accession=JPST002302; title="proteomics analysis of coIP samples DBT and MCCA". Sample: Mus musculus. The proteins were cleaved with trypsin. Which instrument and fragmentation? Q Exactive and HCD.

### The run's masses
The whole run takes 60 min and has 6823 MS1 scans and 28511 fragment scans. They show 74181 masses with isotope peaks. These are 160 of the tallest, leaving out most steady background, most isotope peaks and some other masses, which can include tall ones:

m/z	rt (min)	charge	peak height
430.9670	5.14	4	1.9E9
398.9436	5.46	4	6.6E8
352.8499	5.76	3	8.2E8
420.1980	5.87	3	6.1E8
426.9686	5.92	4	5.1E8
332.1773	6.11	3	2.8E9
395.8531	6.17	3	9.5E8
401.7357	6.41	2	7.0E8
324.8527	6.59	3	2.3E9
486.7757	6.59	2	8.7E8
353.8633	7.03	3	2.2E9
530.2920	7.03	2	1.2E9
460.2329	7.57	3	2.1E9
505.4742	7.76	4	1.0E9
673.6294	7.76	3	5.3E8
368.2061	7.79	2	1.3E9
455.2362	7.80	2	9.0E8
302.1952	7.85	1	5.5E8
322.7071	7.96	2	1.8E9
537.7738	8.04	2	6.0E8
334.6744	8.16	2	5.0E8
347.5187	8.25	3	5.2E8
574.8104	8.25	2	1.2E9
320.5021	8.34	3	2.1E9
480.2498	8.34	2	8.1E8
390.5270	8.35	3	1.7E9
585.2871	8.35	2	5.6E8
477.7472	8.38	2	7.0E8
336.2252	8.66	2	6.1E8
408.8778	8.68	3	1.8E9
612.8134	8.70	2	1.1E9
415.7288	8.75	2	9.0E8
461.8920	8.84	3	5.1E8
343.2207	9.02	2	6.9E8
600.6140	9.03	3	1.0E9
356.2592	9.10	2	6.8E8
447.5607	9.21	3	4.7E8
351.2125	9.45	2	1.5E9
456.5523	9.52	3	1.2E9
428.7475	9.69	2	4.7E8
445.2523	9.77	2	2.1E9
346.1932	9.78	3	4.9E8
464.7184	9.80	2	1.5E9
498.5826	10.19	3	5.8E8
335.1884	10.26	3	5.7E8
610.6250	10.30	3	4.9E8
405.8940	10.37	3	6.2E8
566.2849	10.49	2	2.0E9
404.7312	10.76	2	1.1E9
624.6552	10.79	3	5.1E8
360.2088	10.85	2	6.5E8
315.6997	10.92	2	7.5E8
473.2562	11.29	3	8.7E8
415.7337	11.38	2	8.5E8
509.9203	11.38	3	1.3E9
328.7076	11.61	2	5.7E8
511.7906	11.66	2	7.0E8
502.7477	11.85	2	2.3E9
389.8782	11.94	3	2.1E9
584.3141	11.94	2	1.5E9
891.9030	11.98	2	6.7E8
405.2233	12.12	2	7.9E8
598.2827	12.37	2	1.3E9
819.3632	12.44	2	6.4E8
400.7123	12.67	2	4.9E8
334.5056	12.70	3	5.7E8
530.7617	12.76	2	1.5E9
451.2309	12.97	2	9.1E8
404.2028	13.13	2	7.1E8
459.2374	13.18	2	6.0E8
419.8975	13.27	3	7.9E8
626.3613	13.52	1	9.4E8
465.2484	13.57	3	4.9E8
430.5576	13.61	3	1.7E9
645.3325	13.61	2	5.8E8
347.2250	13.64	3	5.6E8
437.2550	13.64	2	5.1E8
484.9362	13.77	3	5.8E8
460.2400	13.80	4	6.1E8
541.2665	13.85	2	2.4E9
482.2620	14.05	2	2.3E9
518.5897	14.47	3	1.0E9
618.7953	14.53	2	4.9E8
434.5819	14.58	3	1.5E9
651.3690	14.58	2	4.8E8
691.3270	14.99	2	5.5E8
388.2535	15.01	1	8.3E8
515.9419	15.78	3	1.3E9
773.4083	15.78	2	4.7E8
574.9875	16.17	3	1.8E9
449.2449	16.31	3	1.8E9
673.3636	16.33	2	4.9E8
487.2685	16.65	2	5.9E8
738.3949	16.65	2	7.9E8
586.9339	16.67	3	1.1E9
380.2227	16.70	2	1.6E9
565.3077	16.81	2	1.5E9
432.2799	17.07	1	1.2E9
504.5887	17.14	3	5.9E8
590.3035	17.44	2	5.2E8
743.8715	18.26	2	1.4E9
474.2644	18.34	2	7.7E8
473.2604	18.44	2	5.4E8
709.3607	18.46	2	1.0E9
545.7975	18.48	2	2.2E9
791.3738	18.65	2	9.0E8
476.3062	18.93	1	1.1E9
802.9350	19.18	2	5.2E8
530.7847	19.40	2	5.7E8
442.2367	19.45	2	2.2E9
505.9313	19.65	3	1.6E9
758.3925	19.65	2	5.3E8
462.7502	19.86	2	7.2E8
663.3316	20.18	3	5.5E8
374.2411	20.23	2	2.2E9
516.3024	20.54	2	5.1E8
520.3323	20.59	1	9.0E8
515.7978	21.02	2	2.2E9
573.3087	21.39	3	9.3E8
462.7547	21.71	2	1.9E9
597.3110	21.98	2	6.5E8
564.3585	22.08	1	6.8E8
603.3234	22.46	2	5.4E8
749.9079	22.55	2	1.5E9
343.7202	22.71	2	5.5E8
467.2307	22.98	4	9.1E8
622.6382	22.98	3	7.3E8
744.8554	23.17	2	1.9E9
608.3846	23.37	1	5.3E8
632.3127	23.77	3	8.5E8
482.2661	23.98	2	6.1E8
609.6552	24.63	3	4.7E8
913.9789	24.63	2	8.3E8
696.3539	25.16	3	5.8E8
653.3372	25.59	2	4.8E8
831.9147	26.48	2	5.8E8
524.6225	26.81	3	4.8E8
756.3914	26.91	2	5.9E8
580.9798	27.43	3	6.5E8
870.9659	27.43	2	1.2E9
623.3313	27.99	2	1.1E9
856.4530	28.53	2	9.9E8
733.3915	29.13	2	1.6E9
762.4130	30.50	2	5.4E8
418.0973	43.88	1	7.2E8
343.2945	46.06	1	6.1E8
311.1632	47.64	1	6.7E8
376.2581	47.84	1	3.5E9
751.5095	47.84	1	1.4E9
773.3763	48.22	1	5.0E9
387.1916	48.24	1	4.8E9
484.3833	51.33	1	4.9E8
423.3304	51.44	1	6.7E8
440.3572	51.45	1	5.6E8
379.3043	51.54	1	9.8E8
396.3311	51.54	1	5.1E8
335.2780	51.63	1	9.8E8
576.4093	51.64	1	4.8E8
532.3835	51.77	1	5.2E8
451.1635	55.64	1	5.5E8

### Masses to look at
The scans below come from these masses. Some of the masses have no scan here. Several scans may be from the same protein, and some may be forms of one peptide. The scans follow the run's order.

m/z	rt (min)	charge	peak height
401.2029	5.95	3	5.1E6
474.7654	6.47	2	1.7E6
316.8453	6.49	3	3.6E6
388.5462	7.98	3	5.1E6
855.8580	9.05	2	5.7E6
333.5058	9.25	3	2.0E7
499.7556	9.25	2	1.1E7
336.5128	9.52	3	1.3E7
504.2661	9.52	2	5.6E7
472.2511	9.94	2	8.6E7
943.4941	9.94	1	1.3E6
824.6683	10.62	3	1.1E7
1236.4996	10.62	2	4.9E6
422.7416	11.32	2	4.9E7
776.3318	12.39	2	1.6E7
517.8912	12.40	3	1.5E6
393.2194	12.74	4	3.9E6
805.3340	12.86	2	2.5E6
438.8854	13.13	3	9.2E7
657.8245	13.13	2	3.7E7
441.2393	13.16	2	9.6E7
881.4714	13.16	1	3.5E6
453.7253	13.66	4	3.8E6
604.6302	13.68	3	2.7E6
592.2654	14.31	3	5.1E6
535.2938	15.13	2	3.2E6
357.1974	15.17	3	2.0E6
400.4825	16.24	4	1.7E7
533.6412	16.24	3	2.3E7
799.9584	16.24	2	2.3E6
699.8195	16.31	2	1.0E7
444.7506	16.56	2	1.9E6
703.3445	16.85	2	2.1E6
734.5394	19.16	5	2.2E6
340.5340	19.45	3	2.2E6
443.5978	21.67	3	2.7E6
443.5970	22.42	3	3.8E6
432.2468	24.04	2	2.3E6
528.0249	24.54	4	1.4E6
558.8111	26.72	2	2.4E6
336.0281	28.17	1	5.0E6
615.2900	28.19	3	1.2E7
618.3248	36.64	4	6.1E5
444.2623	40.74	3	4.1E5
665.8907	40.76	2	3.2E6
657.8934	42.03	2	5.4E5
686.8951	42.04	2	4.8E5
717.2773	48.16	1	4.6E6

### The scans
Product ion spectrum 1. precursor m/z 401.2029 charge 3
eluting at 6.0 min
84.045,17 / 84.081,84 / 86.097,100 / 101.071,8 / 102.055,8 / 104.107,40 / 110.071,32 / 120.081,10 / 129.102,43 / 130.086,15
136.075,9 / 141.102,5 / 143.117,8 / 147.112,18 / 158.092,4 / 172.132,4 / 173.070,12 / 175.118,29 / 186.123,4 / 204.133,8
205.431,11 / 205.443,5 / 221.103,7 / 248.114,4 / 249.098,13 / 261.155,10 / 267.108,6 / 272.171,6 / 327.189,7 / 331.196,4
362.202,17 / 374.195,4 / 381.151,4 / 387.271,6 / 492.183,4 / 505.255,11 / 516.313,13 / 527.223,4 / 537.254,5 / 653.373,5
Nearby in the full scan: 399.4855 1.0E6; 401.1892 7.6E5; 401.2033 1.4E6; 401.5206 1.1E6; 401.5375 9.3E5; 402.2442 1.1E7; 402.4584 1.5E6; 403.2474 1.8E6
Candidates, best first:
1) KGDM[+15.9949]THELVR (0.99)
Protein: Tensin-1 (Tns1, E9Q0S6)
Explained peaks: 84.045 = E-H2O immonium, 84.081 = K-NH3 immonium, 86.097 = L/I immonium, 102.055 = E immonium, 110.071 = H immonium, 158.092 = y1-NH3, 175.118 = y1, 186.123 = b2, 327.189 = y5 2+, 387.271 = y3, 505.255 = y9-CH4SO 2+, 516.313 = y4, 537.254 = y9 2+, 653.373 = y5

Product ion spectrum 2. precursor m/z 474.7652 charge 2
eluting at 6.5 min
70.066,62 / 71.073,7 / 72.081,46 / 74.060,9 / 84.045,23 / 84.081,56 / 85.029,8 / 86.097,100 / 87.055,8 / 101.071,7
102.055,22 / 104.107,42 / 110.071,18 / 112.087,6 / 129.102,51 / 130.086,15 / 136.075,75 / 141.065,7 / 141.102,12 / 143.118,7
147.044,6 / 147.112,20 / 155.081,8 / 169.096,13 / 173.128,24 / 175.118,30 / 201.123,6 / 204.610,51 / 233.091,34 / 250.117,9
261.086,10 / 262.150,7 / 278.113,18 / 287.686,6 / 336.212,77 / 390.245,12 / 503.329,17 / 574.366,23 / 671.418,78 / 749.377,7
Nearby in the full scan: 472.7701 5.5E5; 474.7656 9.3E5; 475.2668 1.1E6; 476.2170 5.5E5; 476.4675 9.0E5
Candidates, best first:
1) YNPALKSR (0.99)
Protein: Igh protein (Igh, Q5U472)
Explained peaks: 70.066 = P immonium, 84.081 = K-NH3 immonium, 86.097 = L/I immonium, 87.055 = N immonium, 112.087 = R-NH3 immonium, 136.075 = Y immonium, 141.102 = internal PA-CO, 169.096 = internal PA, 175.118 = y1, 250.117 = a2, 261.086 = b2-NH3, 262.150 = y2, 278.113 = b2, 287.686 = y5 2+, 336.212 = y6 2+, 390.245 = y3, 503.329 = y4, 574.366 = y5, 671.418 = y6

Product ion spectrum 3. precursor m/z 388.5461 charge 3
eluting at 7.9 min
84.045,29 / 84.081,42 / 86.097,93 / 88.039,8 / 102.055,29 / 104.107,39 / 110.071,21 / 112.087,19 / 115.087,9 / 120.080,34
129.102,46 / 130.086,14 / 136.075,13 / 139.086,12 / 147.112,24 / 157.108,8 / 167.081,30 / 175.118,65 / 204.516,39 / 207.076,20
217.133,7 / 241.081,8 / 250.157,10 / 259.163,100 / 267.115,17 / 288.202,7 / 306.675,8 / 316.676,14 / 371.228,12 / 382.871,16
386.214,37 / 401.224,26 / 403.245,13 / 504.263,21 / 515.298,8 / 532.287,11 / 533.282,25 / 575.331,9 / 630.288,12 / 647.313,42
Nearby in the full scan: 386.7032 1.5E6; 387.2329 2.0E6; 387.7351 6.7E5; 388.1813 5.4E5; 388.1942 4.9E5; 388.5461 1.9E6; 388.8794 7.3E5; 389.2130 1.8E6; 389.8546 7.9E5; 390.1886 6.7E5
Candidates, best first:
1) RFVEDVSRR (0.99)
Protein: Collagen alpha-2(VI) chain (Col6a2, Q02788)
Explained peaks: 84.045 = E-H2O immonium, 88.039 = D immonium, 102.055 = E immonium, 112.087 = R-NH3 immonium, 120.080 = F immonium, 157.108 = y1-H2O, 175.118 = y1, 250.157 = y4-H2O 2+, 259.163 = y4 2+, 316.676 = y5 2+, 382.871 = prec-NH3 3+, 386.214 = b3-NH3, 401.224 = y3-NH3, 403.245 = b3, 504.263 = y8 2+, 532.287 = b4, 630.288 = b5-NH3, 647.313 = b5

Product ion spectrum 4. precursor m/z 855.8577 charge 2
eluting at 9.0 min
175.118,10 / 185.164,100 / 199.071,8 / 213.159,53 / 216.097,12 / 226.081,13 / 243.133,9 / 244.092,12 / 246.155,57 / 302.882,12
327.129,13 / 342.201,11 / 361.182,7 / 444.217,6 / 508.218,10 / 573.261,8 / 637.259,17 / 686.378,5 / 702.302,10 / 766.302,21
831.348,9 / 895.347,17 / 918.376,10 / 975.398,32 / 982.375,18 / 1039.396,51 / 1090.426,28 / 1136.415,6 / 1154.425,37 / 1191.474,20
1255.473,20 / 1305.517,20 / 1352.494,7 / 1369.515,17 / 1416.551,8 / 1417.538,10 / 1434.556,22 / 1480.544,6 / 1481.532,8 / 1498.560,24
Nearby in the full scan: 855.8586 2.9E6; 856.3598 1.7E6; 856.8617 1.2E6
Candidates, best first:
1) VIENTDGSEEEM[+15.9949]DAR (0.99)
Protein: Myosin-11 (Myh11, O08638)
Explained peaks: 175.118 = y1, 185.164 = a2, 213.159 = b2, 216.097 = internal NT, 226.081 = internal EN-H2O, 243.133 = internal IE, 244.092 = internal EN, 246.155 = y2, 342.201 = b3, 361.182 = y3, 444.217 = y4-CH4SO, 508.218 = y4, 573.261 = y5-CH4SO, 637.259 = y5, 702.302 = y6-CH4SO, 766.302 = y6, 831.348 = y7-CH4SO, 895.347 = y7, 918.376 = y8-CH4SO, 975.398 = y9-CH4SO, 982.375 = y8, 1039.396 = y9, 1090.426 = y10-CH4SO, 1136.415 = y10-H2O, 1154.425 = y10, 1191.474 = y11-CH4SO, 1255.473 = y11, 1305.517 = y12-CH4SO, 1352.494 = y12-NH3, 1369.515 = y12, 1434.556 = y13-CH4SO, 1480.544 = y13-H2O, 1481.532 = y13-NH3, 1498.560 = y13

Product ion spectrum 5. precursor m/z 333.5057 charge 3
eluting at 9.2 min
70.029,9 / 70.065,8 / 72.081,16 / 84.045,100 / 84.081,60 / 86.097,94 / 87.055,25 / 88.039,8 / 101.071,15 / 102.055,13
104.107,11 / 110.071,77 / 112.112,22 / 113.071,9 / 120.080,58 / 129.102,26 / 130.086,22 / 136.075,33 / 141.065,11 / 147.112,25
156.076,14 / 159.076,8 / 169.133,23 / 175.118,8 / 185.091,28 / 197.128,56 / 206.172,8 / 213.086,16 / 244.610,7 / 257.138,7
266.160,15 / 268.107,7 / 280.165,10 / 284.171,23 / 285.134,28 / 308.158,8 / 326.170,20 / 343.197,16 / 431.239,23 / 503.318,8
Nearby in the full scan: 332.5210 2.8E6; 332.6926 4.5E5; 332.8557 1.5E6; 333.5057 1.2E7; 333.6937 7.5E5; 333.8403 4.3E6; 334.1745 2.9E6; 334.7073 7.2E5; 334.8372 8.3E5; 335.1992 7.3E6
Candidates, best first:
1) [+26.0157]-LGEQNFHK (0.85)
Protein: Collagen alpha-2(VI) chain (Col6a2, Q02788)
Explained peaks: 84.045 = E-H2O immonium, 84.081 = K-NH3 immonium, 86.097 = L/I immonium, 87.055 = N immonium, 101.071 = Q immonium, 102.055 = E immonium, 110.071 = H immonium, 112.112 = a1, 120.080 = F immonium, 129.102 = y1-H2O, 130.086 = y1-NH3, 147.112 = y1, 169.133 = a2, 197.128 = b2, 257.138 = internal FH-CO, 266.160 = y2-H2O, 284.171 = y2, 285.134 = internal FH, 308.158 = b3-H2O, 326.170 = b3, 431.239 = y3

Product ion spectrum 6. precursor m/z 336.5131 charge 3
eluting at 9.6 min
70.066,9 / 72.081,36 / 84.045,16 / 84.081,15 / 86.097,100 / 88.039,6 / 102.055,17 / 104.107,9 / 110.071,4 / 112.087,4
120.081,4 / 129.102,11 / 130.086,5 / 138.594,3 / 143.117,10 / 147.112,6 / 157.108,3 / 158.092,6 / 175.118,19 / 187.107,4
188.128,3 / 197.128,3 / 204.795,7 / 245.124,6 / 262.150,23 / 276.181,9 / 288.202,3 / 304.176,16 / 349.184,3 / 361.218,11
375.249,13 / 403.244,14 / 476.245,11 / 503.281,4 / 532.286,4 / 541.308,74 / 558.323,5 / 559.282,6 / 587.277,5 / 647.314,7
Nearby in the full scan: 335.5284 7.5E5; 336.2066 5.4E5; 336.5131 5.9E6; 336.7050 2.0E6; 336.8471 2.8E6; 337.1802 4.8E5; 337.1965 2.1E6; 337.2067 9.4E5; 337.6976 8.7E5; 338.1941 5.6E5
Relative to scan 3, the neutral mass is about 156.10 Da lighter. The peaks in common include scan 3's b3, b4, b5 and y1.
Candidates, best first:
1) RFVEDVSR (0.99)
Protein: Collagen alpha-2(VI) chain (Col6a2, Q02788)
Explained peaks: 72.081 = V immonium, 84.045 = E-H2O immonium, 88.039 = D immonium, 102.055 = E immonium, 112.087 = R-NH3 immonium, 120.081 = F immonium, 157.108 = y1-H2O, 158.092 = y1-NH3, 175.118 = y1, 245.124 = y2-NH3, 262.150 = y2, 276.181 = a2, 304.176 = b2, 361.218 = y3, 375.249 = a3, 403.244 = b3, 476.245 = y4, 532.286 = b4, 587.277 = y5-H2O, 647.314 = b5

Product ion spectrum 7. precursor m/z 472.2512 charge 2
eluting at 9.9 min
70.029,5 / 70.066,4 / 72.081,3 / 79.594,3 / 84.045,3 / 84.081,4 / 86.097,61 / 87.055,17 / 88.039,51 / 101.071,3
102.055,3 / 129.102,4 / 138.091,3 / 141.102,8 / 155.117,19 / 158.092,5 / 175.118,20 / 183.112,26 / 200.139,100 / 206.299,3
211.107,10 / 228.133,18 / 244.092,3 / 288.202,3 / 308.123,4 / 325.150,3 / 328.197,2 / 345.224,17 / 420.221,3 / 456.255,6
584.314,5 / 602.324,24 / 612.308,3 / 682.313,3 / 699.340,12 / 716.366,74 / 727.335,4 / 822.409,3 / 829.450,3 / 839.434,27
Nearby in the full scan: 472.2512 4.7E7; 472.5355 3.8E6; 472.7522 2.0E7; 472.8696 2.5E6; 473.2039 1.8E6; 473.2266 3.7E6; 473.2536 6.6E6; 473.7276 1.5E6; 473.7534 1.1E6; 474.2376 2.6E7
Candidates, best first:
1) NLNEQGLR (0.99)
Protein: Collagen alpha-2(VI) chain (Col6a2, Q02788)
Explained peaks: 84.045 = E-H2O immonium, 86.097 = L/I immonium, 87.055 = a1, 101.071 = Q immonium, 102.055 = E immonium, 158.092 = y1-NH3, 175.118 = y1, 200.139 = a2, 211.107 = b2-NH3, 228.133 = b2, 244.092 = internal NE, 288.202 = y2, 325.150 = b3-NH3, 328.197 = y3-NH3, 345.224 = y3, 456.255 = y4-NH3, 584.314 = y5-H2O, 602.324 = y5, 699.340 = y6-NH3, 716.366 = y6, 829.450 = y7

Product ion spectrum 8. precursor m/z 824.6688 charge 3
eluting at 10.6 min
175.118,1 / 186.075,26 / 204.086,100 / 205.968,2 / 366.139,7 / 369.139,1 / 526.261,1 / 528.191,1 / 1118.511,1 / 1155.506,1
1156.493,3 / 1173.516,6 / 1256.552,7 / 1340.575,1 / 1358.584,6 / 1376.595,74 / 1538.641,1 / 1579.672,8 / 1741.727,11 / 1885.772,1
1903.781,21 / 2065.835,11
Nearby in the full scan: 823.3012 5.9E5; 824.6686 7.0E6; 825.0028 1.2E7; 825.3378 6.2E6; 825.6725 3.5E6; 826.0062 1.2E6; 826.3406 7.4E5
Candidates, best first:
1) EEQFN[+1298.4760]STYR (0.90)
Protein: Anti-dectin-1 15E2 heavy chain (A0A097PUH2)
Explained peaks: 175.118 = y1, 186.075 = HexNAc-H2O oxonium, 204.086 = HexNAc oxonium, 366.139 = HexHexNAc oxonium, 369.139 = b3-H2O, 526.261 = y4, 528.191 = Hex2HexNAc oxonium, 1173.516 = Y0, 1376.595 = Y1, 1579.672 = Y2, 1741.727 = Y3, 1903.781 = Y4, 2065.835 = Y5

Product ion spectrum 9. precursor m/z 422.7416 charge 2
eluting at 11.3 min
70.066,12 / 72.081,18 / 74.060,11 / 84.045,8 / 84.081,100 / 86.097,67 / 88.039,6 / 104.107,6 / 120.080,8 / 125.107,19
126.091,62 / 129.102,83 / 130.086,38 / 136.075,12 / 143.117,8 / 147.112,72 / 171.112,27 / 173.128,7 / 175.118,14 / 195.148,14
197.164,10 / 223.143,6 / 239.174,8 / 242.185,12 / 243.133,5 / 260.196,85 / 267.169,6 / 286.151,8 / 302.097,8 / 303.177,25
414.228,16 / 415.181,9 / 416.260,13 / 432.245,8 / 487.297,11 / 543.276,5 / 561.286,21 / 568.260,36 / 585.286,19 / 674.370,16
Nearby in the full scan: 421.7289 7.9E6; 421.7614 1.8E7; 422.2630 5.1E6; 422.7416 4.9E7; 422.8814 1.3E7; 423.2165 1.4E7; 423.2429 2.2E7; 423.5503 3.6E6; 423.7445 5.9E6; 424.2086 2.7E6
Candidates, best first:
1) IADLGDIK (0.70)
2) AVLDVAEK (0.10)
The fragments do not clearly separate these candidates.
Protein: Disintegrin and metalloproteinase domain-containing protein 24 (Adam24, Q9R160), if the peptide is right
Explained peaks, assuming the first: 84.081 = K-NH3 immonium, 86.097 = L/I immonium, 88.039 = D immonium, 129.102 = y1-H2O, 130.086 = y1-NH3, 147.112 = y1, 242.185 = y2-H2O, 260.196 = y2, 414.228 = prec-NH3 2+, 432.245 = y4, 585.286 = b6

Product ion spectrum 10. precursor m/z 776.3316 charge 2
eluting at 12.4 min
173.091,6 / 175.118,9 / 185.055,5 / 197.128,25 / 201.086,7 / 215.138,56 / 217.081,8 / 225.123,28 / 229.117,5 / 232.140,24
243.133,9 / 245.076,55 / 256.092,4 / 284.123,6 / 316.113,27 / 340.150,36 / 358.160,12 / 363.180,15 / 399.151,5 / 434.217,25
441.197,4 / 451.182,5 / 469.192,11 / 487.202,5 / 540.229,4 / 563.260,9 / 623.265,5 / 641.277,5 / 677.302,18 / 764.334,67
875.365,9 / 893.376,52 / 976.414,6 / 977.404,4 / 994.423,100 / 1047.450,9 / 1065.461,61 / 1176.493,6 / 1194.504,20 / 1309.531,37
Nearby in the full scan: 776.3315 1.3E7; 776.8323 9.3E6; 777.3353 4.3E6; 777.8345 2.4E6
Candidates, best first:
1) ELDEATESNEAMGR (0.99)
Protein: Myosin-11 (Myh11, O08638)
Explained peaks: 173.091 = internal AT, 175.118 = y1, 201.086 = internal EA, 215.138 = a2, 217.081 = internal ES, 225.123 = b2-H2O, 229.117 = internal LD, 232.140 = y2, 243.133 = b2, 245.076 = internal DE, 316.113 = internal DEA, 340.150 = b3-H2O, 358.160 = b3, 363.180 = y3, 434.217 = y4, 469.192 = b4-H2O, 487.202 = b4, 540.229 = b5-H2O, 563.260 = y5, 641.277 = b6-H2O, 677.302 = y6, 764.334 = y7, 875.365 = b8, 893.376 = y8, 976.414 = y9-H2O, 977.404 = y9-NH3, 994.423 = y9, 1047.450 = y10-H2O, 1065.461 = y10, 1176.493 = y11-H2O, 1194.504 = y11, 1309.531 = y12

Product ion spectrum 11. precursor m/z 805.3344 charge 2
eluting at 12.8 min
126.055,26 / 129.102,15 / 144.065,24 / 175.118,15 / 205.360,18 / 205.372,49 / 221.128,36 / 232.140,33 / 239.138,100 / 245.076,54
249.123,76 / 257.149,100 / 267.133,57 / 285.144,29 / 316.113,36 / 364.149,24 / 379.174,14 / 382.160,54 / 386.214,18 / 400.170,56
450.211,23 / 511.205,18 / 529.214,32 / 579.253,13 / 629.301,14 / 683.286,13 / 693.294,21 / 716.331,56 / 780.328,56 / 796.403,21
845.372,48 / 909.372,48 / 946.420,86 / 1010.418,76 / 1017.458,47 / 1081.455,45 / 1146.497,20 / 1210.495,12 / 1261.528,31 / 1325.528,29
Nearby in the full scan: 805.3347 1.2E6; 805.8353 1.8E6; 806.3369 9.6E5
Candidates, best first:
1) [+42.0106]-ELDEATESNEAM[+15.9949]GR (0.40)
Protein: Myosin-11 (Myh11, O08638), if the peptide is right
Explained peaks: 144.065 = a1, 175.118 = y1, 232.140 = y2, 245.076 = internal DE, 257.149 = a2, 267.133 = b2-H2O, 285.144 = b2, 316.113 = internal DEA, 379.174 = y3, 382.160 = b3-H2O, 386.214 = y4-CH4SO, 400.170 = b3, 450.211 = y4, 511.205 = b4-H2O, 529.214 = b4, 579.253 = y5, 629.301 = y6-CH4SO, 683.286 = b6-H2O, 693.294 = y6, 716.331 = y7-CH4SO, 780.328 = y7, 845.372 = y8-CH4SO, 909.372 = y8, 946.420 = y9-CH4SO, 1010.418 = y9, 1017.458 = y10-CH4SO, 1081.455 = y10, 1146.497 = y11-CH4SO, 1210.495 = y11, 1261.528 = y12-CH4SO, 1325.528 = y12

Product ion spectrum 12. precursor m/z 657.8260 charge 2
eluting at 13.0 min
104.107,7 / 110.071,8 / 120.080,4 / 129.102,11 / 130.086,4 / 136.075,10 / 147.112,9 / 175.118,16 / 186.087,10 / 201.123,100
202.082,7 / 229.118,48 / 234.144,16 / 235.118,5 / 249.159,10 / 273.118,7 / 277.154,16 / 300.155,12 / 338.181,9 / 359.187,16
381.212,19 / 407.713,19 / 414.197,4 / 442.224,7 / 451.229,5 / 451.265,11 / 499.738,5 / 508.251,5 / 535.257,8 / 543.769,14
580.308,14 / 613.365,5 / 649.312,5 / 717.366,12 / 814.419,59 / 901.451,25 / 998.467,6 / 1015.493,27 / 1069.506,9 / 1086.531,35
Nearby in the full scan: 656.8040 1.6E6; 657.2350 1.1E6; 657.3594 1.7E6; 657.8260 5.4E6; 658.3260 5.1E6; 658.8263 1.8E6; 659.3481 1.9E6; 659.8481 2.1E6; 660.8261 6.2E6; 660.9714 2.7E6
Candidates, best first:
1) DIANSPHELYR (0.99)
Protein: Collagen alpha-2(VI) chain (Col6a2, Q02788)
Explained peaks: 110.071 = H immonium, 136.075 = Y immonium, 175.118 = y1, 186.087 = internal AN, 201.123 = a2, 202.082 = internal NS, 229.118 = b2, 235.118 = internal PH, 249.159 = internal LY-CO, 273.118 = internal ANS, 277.154 = internal LY, 300.155 = b3, 338.181 = y2, 359.187 = y5 2+, 407.713 = y6 2+, 414.197 = b4, 442.224 = y7-H2O 2+, 451.229 = y7 2+, 451.265 = y3, 499.738 = y8-NH3 2+, 508.251 = y8 2+, 535.257 = y9-NH3 2+, 543.769 = y9 2+, 580.308 = y4, 649.312 = prec-NH3 2+, 717.366 = y5, 814.419 = y6, 901.451 = y7, 998.467 = y8-NH3, 1015.493 = y8, 1069.506 = y9-NH3, 1086.531 = y9

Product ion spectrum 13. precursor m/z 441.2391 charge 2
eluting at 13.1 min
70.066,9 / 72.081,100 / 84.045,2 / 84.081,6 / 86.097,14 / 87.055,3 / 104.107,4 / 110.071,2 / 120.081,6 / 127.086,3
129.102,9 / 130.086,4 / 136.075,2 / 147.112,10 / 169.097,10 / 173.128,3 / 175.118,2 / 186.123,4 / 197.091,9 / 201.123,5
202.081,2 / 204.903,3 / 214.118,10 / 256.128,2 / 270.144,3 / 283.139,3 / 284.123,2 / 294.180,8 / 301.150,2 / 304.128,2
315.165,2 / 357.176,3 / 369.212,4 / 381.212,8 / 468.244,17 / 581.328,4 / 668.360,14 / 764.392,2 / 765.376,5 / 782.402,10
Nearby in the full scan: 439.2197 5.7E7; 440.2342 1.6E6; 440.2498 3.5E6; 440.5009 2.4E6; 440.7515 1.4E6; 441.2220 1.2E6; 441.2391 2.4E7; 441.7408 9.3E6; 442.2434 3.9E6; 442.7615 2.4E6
Candidates, best first:
1) VNSLSSFK (0.99)
Protein: Collagen alpha-2(VI) chain (Col6a2, Q02788)
Explained peaks: 72.081 = V immonium, 84.081 = K-NH3 immonium, 86.097 = L/I immonium, 87.055 = N immonium, 120.081 = F immonium, 129.102 = y1-H2O, 130.086 = y1-NH3, 147.112 = y1, 173.128 = internal SL-CO, 186.123 = a2, 197.091 = b2-NH3, 201.123 = internal SL, 202.081 = internal NS, 214.118 = b2, 283.139 = b3-H2O, 284.123 = b3-NH3, 294.180 = y2, 301.150 = b3, 315.165 = internal NSL, 381.212 = y3, 468.244 = y4, 581.328 = y5, 668.360 = y6, 764.392 = y7-H2O, 765.376 = y7-NH3, 782.402 = y7

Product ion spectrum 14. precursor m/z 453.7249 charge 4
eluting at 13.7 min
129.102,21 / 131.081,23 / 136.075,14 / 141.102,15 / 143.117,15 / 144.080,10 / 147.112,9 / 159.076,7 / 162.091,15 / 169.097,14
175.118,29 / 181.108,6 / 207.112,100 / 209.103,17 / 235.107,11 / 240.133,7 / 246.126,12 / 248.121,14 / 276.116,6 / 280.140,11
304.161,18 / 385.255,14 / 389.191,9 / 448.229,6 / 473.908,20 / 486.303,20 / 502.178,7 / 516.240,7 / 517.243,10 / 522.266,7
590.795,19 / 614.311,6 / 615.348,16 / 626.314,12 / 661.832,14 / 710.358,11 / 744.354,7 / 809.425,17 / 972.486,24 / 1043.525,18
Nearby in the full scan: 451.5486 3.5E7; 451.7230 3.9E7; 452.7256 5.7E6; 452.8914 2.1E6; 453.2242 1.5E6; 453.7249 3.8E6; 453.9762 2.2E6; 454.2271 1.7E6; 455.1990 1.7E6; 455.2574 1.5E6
Candidates, best first:
1) SFSAPAAHAYGHETPLR (0.99)
Protein: Tensin-1 (Tns1, E9Q0S6)
Explained peaks: 131.081 = internal SA-CO, 136.075 = Y immonium, 141.102 = internal AP-CO, 159.076 = internal SA, 169.097 = internal AP, 175.118 = y1, 181.108 = internal AH-CO, 207.112 = a2, 209.103 = internal AH, 235.107 = b2, 240.133 = internal APA, 280.140 = internal AAH, 385.255 = y3, 448.229 = internal PAAHA, 473.908 = y13 3+, 486.303 = y4, 522.266 = y9 2+, 590.795 = y10 2+, 615.348 = y5, 626.314 = y11 2+, 661.832 = y12 2+, 710.358 = y13 2+, 809.425 = y7, 972.486 = y8, 1043.525 = y9

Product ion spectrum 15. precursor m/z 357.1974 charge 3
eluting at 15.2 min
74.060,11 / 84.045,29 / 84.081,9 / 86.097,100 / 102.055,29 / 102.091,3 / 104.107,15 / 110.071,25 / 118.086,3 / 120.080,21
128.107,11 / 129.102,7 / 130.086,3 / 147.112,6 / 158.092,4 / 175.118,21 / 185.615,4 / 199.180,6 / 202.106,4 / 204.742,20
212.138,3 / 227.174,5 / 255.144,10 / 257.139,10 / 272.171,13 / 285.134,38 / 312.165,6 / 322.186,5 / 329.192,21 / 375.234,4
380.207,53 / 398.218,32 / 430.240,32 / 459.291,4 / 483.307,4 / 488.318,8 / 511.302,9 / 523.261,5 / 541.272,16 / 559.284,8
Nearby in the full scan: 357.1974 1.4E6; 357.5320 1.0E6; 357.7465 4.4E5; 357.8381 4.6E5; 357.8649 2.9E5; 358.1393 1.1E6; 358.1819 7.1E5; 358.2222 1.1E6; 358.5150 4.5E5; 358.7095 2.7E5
Candidates, best first:
1) HFLIETGPR (0.99)
Protein: Tensin-1 (Tns1, E9Q0S6)
Explained peaks: 74.060 = T immonium, 84.045 = E-H2O immonium, 86.097 = L/I immonium, 102.055 = E immonium, 110.071 = H immonium, 120.080 = F immonium, 158.092 = y1-NH3, 175.118 = y1, 199.180 = internal LI-CO, 227.174 = internal LI, 255.144 = y2-NH3, 257.139 = a2, 272.171 = y2, 285.134 = b2, 312.165 = y3-NH3, 329.192 = y3, 380.207 = b3-H2O, 398.218 = b3, 430.240 = y4, 483.307 = a4, 511.302 = b4, 541.272 = y5-H2O, 559.284 = y5

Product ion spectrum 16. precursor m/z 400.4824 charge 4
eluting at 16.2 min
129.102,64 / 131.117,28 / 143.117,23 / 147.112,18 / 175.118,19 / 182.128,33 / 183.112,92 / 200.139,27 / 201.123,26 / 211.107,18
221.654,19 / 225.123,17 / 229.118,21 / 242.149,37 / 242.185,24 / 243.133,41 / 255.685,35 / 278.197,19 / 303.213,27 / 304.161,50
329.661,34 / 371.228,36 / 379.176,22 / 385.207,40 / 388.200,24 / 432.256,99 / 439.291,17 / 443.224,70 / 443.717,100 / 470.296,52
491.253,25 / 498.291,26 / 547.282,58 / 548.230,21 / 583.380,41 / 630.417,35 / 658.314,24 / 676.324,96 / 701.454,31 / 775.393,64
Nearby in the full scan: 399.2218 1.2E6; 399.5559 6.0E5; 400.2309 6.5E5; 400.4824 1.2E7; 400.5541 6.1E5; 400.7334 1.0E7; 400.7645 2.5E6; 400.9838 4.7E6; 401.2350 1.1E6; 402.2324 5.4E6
Candidates, best first:
1) LKEVLLQVEDERK (0.99)
Protein: Myosin-11 (Myh11, O08638)
Explained peaks: 129.102 = y1-H2O, 147.112 = y1, 201.123 = internal EV-CO, 211.107 = internal EV-H2O, 229.118 = internal EV, 242.149 = internal LQ, 242.185 = b2, 303.213 = y2, 329.661 = y5-H2O 2+, 371.228 = b3, 388.200 = y6 2+, 432.256 = y3, 443.224 = y7-H2O 2+, 443.717 = y7-NH3 2+, 470.296 = b4, 547.282 = y4, 583.380 = b5, 658.314 = y5-H2O, 676.324 = y5, 775.393 = y6

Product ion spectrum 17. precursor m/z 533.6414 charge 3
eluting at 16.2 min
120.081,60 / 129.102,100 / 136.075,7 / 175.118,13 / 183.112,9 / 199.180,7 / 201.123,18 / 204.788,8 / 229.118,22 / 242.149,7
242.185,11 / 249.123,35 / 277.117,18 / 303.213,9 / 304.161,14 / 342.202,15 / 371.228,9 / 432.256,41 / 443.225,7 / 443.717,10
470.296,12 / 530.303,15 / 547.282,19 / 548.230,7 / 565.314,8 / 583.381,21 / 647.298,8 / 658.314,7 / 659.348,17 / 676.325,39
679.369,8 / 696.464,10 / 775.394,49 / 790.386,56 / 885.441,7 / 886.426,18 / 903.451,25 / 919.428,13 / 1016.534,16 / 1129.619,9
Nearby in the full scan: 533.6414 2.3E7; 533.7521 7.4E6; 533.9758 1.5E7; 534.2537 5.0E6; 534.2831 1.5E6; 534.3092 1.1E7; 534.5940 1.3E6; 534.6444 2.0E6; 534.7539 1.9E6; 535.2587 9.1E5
Same neutral mass as scan 16, at another charge and at about the same time. Shared peaks include that scan's b3, b4, b5, y2, y3, y4, y5 and y6.
Candidates, best first:
1) LKEVLLQVEDERK (0.99)
Protein: Myosin-11 (Myh11, O08638)
Explained peaks: 129.102 = y1-H2O, 201.123 = internal EV-CO, 229.118 = internal EV, 242.149 = internal LQ, 242.185 = b2, 303.213 = y2, 342.202 = internal EVL, 371.228 = b3, 432.256 = y3, 443.225 = y7-H2O 2+, 443.717 = y7-NH3 2+, 470.296 = b4, 547.282 = y4, 565.314 = y9 2+, 583.381 = b5, 658.314 = y5-H2O, 676.325 = y5, 679.369 = y11 2+, 696.464 = b6, 775.394 = y6, 885.441 = y7-H2O, 886.426 = y7-NH3, 903.451 = y7, 1016.534 = y8, 1129.619 = y9

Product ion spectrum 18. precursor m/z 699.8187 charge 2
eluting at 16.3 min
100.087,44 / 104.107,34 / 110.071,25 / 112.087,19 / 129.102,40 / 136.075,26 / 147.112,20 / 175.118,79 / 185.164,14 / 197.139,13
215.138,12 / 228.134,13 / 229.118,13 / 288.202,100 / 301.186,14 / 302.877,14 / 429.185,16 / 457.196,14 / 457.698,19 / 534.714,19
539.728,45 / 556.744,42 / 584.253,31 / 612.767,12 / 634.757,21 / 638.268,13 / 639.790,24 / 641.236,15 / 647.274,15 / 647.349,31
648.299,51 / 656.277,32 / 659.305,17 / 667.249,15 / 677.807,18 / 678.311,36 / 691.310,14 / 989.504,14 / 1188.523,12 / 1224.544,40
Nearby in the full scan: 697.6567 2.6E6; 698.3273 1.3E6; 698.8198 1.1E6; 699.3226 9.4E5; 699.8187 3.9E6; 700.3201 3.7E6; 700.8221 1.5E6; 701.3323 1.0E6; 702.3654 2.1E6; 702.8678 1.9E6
Candidates, best first: no confident match

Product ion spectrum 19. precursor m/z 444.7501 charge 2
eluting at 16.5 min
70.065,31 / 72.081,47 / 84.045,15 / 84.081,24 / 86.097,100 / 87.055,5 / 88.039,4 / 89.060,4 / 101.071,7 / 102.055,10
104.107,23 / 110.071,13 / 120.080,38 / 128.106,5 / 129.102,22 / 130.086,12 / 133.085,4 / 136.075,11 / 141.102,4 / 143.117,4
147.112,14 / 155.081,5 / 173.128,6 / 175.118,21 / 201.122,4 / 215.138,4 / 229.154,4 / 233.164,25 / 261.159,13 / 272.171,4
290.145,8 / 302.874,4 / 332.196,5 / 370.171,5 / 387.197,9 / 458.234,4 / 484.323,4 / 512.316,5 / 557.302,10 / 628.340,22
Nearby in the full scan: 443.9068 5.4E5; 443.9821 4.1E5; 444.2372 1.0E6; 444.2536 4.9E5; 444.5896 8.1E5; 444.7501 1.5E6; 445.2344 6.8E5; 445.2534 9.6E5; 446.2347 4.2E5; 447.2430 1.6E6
Candidates, best first:
1) LFAVAPN[+0.9840]R (0.99)
Protein: Collagen alpha-2(VI) chain (Col6a2, Q02788)
Explained peaks: 70.065 = P immonium, 72.081 = V immonium, 86.097 = L/I immonium, 120.080 = F immonium, 175.118 = y1, 233.164 = a2, 261.159 = b2, 290.145 = y2, 332.196 = b3, 370.171 = y3-NH3, 387.197 = y3, 458.234 = y4, 557.302 = y5, 628.340 = y6

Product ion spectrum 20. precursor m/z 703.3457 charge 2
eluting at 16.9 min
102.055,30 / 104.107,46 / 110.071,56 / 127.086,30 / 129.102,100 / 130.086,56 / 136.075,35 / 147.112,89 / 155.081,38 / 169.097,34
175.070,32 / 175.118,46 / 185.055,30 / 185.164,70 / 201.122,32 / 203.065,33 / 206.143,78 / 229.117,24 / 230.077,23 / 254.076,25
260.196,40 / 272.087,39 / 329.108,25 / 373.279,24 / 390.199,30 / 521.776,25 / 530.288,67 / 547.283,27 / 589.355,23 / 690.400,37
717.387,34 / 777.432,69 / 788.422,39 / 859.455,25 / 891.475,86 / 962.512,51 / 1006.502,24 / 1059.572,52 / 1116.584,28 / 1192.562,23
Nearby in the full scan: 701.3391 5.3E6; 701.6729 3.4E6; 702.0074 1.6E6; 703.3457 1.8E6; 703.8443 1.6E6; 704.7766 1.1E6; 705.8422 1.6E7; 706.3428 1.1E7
Candidates, best first:
1) DSSGPANSTTDLLK (0.99)
Protein: Tensin-1 (Tns1, E9Q0S6)
Explained peaks: 127.086 = internal GP-CO, 129.102 = y1-H2O, 130.086 = y1-NH3, 147.112 = y1, 155.081 = internal GP, 169.097 = internal PA, 175.070 = a2, 185.055 = b2-H2O, 201.122 = internal DL-CO, 203.065 = b2, 229.117 = internal DL, 260.196 = y2, 272.087 = b3-H2O, 329.108 = b4-H2O, 373.279 = y3, 521.776 = y10-NH3 2+, 530.288 = y10 2+, 589.355 = y5, 690.400 = y6, 777.432 = y7, 891.475 = y8, 962.512 = y9, 1059.572 = y10, 1116.584 = y11

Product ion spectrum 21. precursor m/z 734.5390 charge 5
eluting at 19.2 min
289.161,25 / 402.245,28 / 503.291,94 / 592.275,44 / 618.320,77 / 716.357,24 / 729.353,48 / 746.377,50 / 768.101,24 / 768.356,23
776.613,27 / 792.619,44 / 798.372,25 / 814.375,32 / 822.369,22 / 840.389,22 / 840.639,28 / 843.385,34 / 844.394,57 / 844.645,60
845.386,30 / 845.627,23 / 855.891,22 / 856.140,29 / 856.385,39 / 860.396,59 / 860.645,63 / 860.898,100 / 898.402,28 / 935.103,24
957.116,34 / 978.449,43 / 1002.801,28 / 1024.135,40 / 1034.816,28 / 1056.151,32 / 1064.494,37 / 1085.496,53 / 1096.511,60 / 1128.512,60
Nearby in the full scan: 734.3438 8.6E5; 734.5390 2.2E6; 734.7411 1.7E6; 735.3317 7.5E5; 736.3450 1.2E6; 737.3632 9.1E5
Candidates, best first:
1) DIAN[+0.9840]SPHELYRNNYATM[+15.9949]RPDSTEIDQDTINR via the M+2 peak (0.55)
2) DIANSPHELYRN[+0.9840]NYATM[+15.9949]RPDSTEIDQDTINR via the M+2 peak (0.15)
3) DIANSPHELYRNNYATM[+15.9949]RPDSTEIDQDTINR via the M+3 peak (0.10)
The extra dalton could be deamidation or an isotope peak.
Protein: Collagen alpha-2(VI) chain (Col6a2, Q02788)
Explained peaks, assuming the first: 289.161 = y2, 402.245 = y3, 503.291 = y4, 618.320 = y5, 729.353 = y6-NH3, 746.377 = y6, 843.385 = y7-H2O, 844.394 = y7-H2O iso1, 898.402 = b23 3+, 978.449 = b9, 1096.511 = y19-CH4SO 2+, 1128.512 = y19 2+

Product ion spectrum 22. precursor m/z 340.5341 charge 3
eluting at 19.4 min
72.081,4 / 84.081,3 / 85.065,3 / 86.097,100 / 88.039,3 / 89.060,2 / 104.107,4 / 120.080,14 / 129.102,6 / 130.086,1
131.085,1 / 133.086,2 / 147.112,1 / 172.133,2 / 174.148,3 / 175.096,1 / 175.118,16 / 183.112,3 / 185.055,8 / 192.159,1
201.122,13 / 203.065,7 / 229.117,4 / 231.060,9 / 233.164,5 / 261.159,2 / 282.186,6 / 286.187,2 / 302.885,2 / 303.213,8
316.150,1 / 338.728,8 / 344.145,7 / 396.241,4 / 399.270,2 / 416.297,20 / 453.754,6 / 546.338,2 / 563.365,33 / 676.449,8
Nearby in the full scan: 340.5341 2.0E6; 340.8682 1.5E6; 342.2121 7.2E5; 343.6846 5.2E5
Candidates, best first:
1) LDDLFLKR (0.99)
Protein: Leucine-rich PPR motif-containing protein, mitochondrial (Lrpprc, Q6PB66)
Explained peaks: 84.081 = K-NH3 immonium, 86.097 = L/I immonium, 88.039 = D immonium, 120.080 = F immonium, 175.118 = y1, 201.122 = a2, 203.065 = internal DD-CO, 229.117 = b2, 231.060 = internal DD, 233.164 = internal LF-CO, 261.159 = internal LF, 282.186 = y4 2+, 286.187 = y2-NH3, 303.213 = y2, 316.150 = a3, 338.728 = y5 2+, 344.145 = b3, 396.241 = y6 2+, 399.270 = y3-NH3, 416.297 = y3, 453.754 = y7 2+, 546.338 = y4-NH3, 563.365 = y4, 676.449 = y5

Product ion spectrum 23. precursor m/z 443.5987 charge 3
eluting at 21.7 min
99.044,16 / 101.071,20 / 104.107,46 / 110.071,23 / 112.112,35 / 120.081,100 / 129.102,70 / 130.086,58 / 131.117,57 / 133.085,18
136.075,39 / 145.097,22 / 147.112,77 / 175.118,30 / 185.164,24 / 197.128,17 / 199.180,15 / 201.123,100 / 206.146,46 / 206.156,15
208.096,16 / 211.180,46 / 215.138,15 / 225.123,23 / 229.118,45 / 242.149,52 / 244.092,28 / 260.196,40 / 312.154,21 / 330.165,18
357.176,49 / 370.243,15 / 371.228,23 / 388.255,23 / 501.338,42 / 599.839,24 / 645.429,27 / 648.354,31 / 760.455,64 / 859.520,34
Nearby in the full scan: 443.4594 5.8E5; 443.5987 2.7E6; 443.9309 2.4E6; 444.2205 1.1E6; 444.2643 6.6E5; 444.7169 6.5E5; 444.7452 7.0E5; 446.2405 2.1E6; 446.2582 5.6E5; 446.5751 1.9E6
Candidates, best first:
1) IENLEKTLQLK (0.99)
Protein: Centlein (Cntln, A2AM05)
Explained peaks: 101.071 = Q immonium, 129.102 = y1-H2O, 130.086 = y1-NH3, 147.112 = y1, 215.138 = a2, 225.123 = b2-H2O, 260.196 = y2, 357.176 = b3, 370.243 = y3-H2O, 371.228 = y3-NH3, 388.255 = y3, 501.338 = y4, 599.839 = y10-NH3 2+, 859.520 = y7

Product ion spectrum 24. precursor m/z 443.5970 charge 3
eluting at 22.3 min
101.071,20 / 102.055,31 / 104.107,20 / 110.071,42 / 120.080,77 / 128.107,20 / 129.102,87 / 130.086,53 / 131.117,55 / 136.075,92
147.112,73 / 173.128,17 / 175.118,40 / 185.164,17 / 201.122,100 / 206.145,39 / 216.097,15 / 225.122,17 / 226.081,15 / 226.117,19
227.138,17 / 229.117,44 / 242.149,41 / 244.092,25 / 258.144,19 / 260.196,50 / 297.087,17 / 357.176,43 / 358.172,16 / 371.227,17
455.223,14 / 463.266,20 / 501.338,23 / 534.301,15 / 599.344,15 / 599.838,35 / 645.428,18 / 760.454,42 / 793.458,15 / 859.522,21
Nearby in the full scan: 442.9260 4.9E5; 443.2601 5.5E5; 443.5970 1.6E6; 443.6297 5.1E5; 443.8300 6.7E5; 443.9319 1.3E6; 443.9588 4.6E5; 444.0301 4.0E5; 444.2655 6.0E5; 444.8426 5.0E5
Same precursor as scan 23. Shared peaks include that scan's b3, y1, y2, y4 and y7.
Candidates, best first:
1) IENLEKTLQLK (0.99)
Protein: Centlein (Cntln, A2AM05)
Explained peaks: 101.071 = Q immonium, 102.055 = E immonium, 129.102 = y1-H2O, 130.086 = y1-NH3, 147.112 = y1, 225.122 = b2-H2O, 260.196 = y2, 357.176 = b3, 371.227 = y3-NH3, 501.338 = y4, 599.344 = y10-H2O 2+, 599.838 = y10-NH3 2+, 859.522 = y7

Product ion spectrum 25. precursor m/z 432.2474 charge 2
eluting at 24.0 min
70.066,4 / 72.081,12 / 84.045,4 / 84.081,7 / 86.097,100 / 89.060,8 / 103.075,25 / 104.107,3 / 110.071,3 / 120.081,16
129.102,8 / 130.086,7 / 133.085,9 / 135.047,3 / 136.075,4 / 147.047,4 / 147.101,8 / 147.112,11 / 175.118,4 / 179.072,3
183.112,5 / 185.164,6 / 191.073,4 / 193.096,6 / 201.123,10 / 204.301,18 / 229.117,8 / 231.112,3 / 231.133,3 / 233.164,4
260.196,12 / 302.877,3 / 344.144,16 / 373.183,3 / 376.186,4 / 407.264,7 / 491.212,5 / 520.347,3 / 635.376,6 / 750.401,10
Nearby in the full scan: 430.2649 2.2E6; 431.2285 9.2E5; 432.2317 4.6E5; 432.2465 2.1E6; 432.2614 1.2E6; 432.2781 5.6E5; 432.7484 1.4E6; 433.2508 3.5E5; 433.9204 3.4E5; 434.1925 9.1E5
Compared with scan 22, this peptide measures about 156.10 Da lighter. The peaks in common include scan 22's b2 and b3. Moved by the same mass: that scan's y2 to 147.112 (y1 here), y3 to 260.196 (y2 here), y4 to 407.264 (y3 here), y5 to 520.347 (y4 here).
Candidates, best first:
1) LDDLFLK (0.99)
Protein: Leucine-rich PPR motif-containing protein, mitochondrial (Lrpprc, Q6PB66)
Explained peaks: 84.081 = K-NH3 immonium, 86.097 = L/I immonium, 120.081 = F immonium, 129.102 = y1-H2O, 130.086 = y1-NH3, 147.112 = y1, 201.123 = a2, 229.117 = b2, 260.196 = y2, 344.144 = b3, 376.186 = internal DLF, 407.264 = y3, 491.212 = internal DDLF, 520.347 = y4, 635.376 = y5, 750.401 = y6

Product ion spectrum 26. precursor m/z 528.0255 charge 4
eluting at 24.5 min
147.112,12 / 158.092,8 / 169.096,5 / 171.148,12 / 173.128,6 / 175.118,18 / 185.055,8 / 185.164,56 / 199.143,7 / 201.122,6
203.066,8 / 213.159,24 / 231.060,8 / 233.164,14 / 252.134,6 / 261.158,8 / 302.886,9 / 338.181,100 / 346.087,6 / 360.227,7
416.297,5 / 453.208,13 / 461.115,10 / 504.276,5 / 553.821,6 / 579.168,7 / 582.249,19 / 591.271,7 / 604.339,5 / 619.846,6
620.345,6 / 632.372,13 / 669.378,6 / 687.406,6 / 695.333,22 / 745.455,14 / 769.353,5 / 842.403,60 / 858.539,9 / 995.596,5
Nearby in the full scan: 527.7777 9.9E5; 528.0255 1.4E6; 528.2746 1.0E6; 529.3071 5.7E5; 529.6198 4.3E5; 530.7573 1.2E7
Candidates, best first:
1) VVDDDDLVDQHLISELRK (0.99)
Protein: Coiled-coil domain-containing protein 80 (Ccdc80, Q8R2G6)
Explained peaks: 147.112 = y1, 171.148 = a2, 199.143 = b2, 416.297 = y3, 553.821 = y9-NH3 2+, 619.846 = y10 2+, 620.345 = y10 2+ iso1, 632.372 = y5, 669.378 = y11 2+, 745.455 = y6, 858.539 = y7, 995.596 = y8

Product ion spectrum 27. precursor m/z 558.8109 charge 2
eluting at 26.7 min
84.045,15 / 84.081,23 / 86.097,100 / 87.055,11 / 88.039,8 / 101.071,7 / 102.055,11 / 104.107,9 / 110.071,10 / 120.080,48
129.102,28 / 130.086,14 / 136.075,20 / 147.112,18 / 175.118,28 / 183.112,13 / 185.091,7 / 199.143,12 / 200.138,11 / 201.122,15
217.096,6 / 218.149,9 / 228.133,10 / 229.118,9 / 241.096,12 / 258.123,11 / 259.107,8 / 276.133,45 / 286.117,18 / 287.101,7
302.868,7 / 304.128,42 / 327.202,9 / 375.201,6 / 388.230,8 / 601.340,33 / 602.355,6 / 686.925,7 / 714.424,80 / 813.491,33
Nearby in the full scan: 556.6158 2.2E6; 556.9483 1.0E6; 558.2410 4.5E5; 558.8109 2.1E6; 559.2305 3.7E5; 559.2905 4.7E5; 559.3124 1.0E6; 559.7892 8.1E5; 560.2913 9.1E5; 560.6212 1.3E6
Candidates, best first:
1) [+42.0106]-NFVINVVNR (0.60)
Protein: Collagen alpha-2(VI) chain (Col6a2, Q02788), if the peptide is right
Explained peaks: 86.097 = L/I immonium, 87.055 = N immonium, 120.080 = F immonium, 175.118 = y1, 199.143 = internal VV, 200.138 = internal IN-CO, 228.133 = internal IN, 276.133 = a2, 286.117 = b2-H2O, 287.101 = b2-NH3, 304.128 = b2, 327.202 = internal VIN, 375.201 = a3, 388.230 = y3, 601.340 = y5, 714.424 = y6, 813.491 = y7

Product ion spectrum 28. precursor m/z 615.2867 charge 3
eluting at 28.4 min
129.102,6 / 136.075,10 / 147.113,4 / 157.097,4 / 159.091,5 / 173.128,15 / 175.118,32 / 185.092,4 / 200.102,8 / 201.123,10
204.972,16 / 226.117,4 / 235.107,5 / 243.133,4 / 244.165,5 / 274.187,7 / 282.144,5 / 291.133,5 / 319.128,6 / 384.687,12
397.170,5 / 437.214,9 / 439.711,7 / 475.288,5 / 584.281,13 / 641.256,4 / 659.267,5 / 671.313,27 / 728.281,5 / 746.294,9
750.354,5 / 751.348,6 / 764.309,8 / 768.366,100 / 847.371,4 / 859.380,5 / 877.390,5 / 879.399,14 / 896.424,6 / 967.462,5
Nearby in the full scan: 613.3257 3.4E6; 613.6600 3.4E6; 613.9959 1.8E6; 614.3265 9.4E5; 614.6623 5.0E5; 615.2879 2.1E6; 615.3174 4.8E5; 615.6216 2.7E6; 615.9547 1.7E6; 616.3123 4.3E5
Candidates, best first:
1) [+42.0106]-EKDFDSLAQPSFFDR (0.85)
Protein: Collagen alpha-2(VI) chain (Col6a2, Q02788)
Explained peaks: 157.097 = internal PS-CO, 173.128 = internal SL-CO, 175.118 = y1, 185.092 = internal PS, 200.102 = internal AQ, 201.123 = internal SL, 226.117 = internal QP, 235.107 = internal SF, 282.144 = b2-H2O, 384.687 = y6 2+, 397.170 = b3-H2O, 437.214 = y3, 439.711 = y7-H2O 2+, 584.281 = y4, 659.267 = b5-H2O, 671.313 = y5, 746.294 = b6-H2O, 750.354 = y6-H2O, 764.309 = b6, 768.366 = y6, 859.380 = b7-H2O, 877.390 = b7, 879.399 = y7-NH3, 896.424 = y7, 967.462 = y8

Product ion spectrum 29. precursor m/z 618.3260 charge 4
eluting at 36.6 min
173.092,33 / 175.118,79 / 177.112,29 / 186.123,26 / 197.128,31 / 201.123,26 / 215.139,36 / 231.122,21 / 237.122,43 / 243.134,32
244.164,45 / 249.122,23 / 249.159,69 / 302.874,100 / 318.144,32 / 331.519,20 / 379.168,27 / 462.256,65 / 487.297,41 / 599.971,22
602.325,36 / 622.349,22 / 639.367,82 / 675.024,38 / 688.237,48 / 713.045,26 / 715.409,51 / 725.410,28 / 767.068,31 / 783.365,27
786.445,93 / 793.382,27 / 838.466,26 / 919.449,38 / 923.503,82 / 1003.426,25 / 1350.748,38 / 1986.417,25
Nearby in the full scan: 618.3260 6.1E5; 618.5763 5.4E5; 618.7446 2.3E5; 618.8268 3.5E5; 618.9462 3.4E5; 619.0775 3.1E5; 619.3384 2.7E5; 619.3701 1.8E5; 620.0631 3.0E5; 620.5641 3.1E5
Candidates, best first:
1) ATYLNSFSHVGTGIVHAIN[+0.9840]NVVR (0.90)
Protein: Collagen alpha-2(VI) chain (Col6a2, Q02788)
Explained peaks: 173.092 = b2, 175.118 = y1, 318.144 = b3-H2O, 462.256 = y8 2+, 487.297 = y4, 602.325 = y5, 715.409 = y6, 725.410 = y14 2+, 786.445 = y7, 923.503 = y8, 1350.748 = y13

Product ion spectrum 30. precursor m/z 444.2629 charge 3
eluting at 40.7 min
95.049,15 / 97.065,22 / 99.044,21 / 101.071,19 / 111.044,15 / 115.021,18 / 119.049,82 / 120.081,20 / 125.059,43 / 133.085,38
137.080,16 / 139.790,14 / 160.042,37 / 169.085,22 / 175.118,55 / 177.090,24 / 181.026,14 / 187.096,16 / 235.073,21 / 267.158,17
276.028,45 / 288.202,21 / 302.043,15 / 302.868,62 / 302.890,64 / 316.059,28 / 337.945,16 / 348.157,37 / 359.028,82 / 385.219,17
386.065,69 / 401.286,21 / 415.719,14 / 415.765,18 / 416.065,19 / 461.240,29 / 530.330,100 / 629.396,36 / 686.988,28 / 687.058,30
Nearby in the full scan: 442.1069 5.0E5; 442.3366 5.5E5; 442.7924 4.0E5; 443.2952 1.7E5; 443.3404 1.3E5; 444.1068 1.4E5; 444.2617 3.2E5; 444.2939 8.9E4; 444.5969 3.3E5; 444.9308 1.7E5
Candidates, best first:
1) M[+15.9949]SLLQLVEILR (0.99)
Protein: Unconventional myosin-Ic (Myo1c, Q9WTI7)
Explained peaks: 101.071 = Q immonium, 175.118 = y1, 235.073 = b2, 288.202 = y2, 348.157 = b3, 401.286 = y3, 461.240 = b4, 530.330 = y4, 629.396 = y5

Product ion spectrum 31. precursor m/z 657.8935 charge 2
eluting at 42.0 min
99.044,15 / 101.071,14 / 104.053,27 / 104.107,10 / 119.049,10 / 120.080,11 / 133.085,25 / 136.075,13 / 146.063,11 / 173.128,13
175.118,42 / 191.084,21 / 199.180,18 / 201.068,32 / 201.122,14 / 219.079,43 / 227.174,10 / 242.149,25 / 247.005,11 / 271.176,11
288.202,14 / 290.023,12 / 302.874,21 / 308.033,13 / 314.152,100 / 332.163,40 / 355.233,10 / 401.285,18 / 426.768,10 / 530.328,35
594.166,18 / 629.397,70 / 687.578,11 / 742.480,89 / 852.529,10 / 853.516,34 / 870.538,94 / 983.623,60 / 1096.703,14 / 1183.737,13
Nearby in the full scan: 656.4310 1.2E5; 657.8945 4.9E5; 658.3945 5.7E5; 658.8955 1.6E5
Relative to scan 30, this peptide measures about 15.99 Da lighter. The peaks in common include scan 30's y1, y2, y3, y4 and y5. Shifted by that mass: scan 30's b2 to 219.079, b3 to 332.163.
Candidates, best first:
1) MSLLQLVEILR (0.99)
Protein: Unconventional myosin-Ic (Myo1c, Q9WTI7)
Explained peaks: 101.071 = Q immonium, 104.053 = M immonium, 173.128 = internal SL-CO, 175.118 = y1, 191.084 = a2, 199.180 = internal LL-CO, 201.068 = b2-H2O, 201.122 = internal SL, 219.079 = b2, 227.174 = internal LL, 242.149 = internal LQ, 271.176 = y2-NH3, 288.202 = y2, 314.152 = b3-H2O, 332.163 = b3, 355.233 = internal LLQ, 401.285 = y3, 426.768 = y7-H2O 2+, 530.328 = y4, 629.397 = y5, 742.480 = y6, 852.529 = y7-H2O, 853.516 = y7-NH3, 870.538 = y7, 983.623 = y8, 1096.703 = y9, 1183.737 = y10

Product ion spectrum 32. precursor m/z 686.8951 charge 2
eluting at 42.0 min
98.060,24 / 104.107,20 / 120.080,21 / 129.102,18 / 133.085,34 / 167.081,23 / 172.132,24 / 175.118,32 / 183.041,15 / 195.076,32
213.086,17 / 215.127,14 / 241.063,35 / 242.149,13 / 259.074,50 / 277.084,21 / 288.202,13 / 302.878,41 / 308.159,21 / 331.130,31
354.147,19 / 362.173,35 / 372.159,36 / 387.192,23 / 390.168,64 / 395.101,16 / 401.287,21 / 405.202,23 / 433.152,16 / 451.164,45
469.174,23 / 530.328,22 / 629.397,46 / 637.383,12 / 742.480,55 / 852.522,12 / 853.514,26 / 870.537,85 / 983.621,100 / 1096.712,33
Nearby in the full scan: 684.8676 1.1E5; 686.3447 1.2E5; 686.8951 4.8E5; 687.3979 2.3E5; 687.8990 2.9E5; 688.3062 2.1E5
Compared with scan 30, the neutral mass is about 42.01 Da heavier. Shared peaks include scan 30's y1, y2, y3, y4 and y5. Moved by the same mass: scan 30's b2 to 277.084, b3 to 390.168.
Candidates, best first:
1) [+42.0106]-M[+15.9949]SLLQLVEILR (0.85)
Protein: Unconventional myosin-Ic (Myo1c, Q9WTI7)
Explained peaks: 175.118 = y1, 213.086 = b2-CH4SO, 242.149 = internal LQ, 259.074 = b2-H2O, 277.084 = b2, 288.202 = y2, 362.173 = a3, 372.159 = b3-H2O, 390.168 = b3, 401.287 = y3, 530.328 = y4, 629.397 = y5, 742.480 = y6, 852.522 = y7-H2O, 853.514 = y7-NH3, 870.537 = y7, 983.621 = y8, 1096.712 = y9

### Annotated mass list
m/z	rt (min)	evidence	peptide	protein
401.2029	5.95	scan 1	KGDM[+15.9949]THELVR	Tns1
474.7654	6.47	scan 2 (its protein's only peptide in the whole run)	YNPALKSR	Igh (rests on one peptide)
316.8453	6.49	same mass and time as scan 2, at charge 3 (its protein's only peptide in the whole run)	YNPALKSR	Igh (rests on one peptide)
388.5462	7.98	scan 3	RFVEDVSRR	Col6a2
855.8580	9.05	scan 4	VIENTDGSEEEM[+15.9949]DAR	Myh11
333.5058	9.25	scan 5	[+26.0157]-LGEQNFHK	Col6a2
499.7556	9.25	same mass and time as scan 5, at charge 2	[+26.0157]-LGEQNFHK	Col6a2
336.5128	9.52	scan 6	RFVEDVSR	Col6a2
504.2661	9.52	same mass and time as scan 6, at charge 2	RFVEDVSR	Col6a2
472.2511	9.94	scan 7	NLNEQGLR	Col6a2
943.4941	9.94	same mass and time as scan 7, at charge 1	NLNEQGLR	Col6a2
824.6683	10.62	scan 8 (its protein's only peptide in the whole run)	EEQFN[+1298.4760]STYR	Anti-dectin-1 15E2 heavy chain (A0A097PUH2) (rests on one peptide)
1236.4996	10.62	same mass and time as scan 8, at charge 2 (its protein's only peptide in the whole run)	EEQFN[+1298.4760]STYR	Anti-dectin-1 15E2 heavy chain (A0A097PUH2) (rests on one peptide)
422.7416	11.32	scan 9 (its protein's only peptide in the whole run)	IADLGDIK (uncertain)	Adam24, if the peptide is right (rests on one peptide)
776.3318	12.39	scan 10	ELDEATESNEAMGR	Myh11
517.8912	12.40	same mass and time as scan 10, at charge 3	ELDEATESNEAMGR	Myh11
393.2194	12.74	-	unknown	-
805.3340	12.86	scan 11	[+42.0106]-ELDEATESNEAM[+15.9949]GR (only a guess)	Myh11, if the peptide is right
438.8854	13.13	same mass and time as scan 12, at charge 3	DIANSPHELYR	Col6a2
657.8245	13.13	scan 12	DIANSPHELYR	Col6a2
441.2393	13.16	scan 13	VNSLSSFK	Col6a2
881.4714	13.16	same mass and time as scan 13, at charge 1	VNSLSSFK	Col6a2
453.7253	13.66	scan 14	SFSAPAAHAYGHETPLR	Tns1
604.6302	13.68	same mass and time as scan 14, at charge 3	SFSAPAAHAYGHETPLR	Tns1
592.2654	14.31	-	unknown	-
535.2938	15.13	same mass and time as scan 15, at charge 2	HFLIETGPR	Tns1
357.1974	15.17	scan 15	HFLIETGPR	Tns1
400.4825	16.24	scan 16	LKEVLLQVEDERK	Myh11
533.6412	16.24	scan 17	LKEVLLQVEDERK	Myh11
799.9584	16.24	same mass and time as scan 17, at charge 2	LKEVLLQVEDERK	Myh11
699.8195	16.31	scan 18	unknown	-
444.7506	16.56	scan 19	LFAVAPN[+0.9840]R	Col6a2
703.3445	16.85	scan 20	DSSGPANSTTDLLK	Tns1
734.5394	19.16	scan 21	DIAN[+0.9840]SPHELYRNNYATM[+15.9949]RPDSTEIDQDTINR via the M+2 peak (uncertain)	Col6a2
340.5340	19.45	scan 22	LDDLFLKR	Lrpprc
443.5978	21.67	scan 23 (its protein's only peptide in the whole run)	IENLEKTLQLK	Cntln (rests on one peptide)
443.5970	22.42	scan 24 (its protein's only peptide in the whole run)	IENLEKTLQLK	Cntln (rests on one peptide)
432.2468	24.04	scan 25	LDDLFLK	Lrpprc
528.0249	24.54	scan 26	VVDDDDLVDQHLISELRK	Ccdc80
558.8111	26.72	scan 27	[+42.0106]-NFVINVVNR (uncertain)	Col6a2, if the peptide is right
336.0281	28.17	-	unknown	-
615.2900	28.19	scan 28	[+42.0106]-EKDFDSLAQPSFFDR	Col6a2
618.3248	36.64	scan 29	ATYLNSFSHVGTGIVHAIN[+0.9840]NVVR	Col6a2
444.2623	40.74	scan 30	M[+15.9949]SLLQLVEILR	Myo1c
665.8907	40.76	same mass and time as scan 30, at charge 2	M[+15.9949]SLLQLVEILR	Myo1c
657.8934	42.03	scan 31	MSLLQLVEILR	Myo1c
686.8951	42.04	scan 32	[+42.0106]-M[+15.9949]SLLQLVEILR	Myo1c
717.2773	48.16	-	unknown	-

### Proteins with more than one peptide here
- Scans 1, 14, 15 and 20: 4 peptides of Tensin-1 (Tns1, E9Q0S6). These scans cover residues 1201-1217, 1669-1687 and 1734-1747 of its 1888 residues.
- Scans 3, 5, 6, 7, 12, 13, 19, 21, 28 and 29: 10 peptides of Collagen alpha-2(VI) chain (Col6a2, Q02788). These scans cover residues 202-248, 696-703, 859-866, 869-877, 923-945 and 1014-1028 of its 1034 residues. Scan 27 may belong here too.
- Scans 4, 10, 16 and 17: 3 peptides of Myosin-11 (Myh11, O08638). These scans cover residues 1851-1863, 1906-1919 and 1947-1961 of its 1972 residues. Scan 11 may belong here too.
- Scans 22 and 25: 2 peptides of Leucine-rich PPR motif-containing protein, mitochondrial (Lrpprc, Q6PB66). These scans cover residues 1349-1356 of its 1392 residues.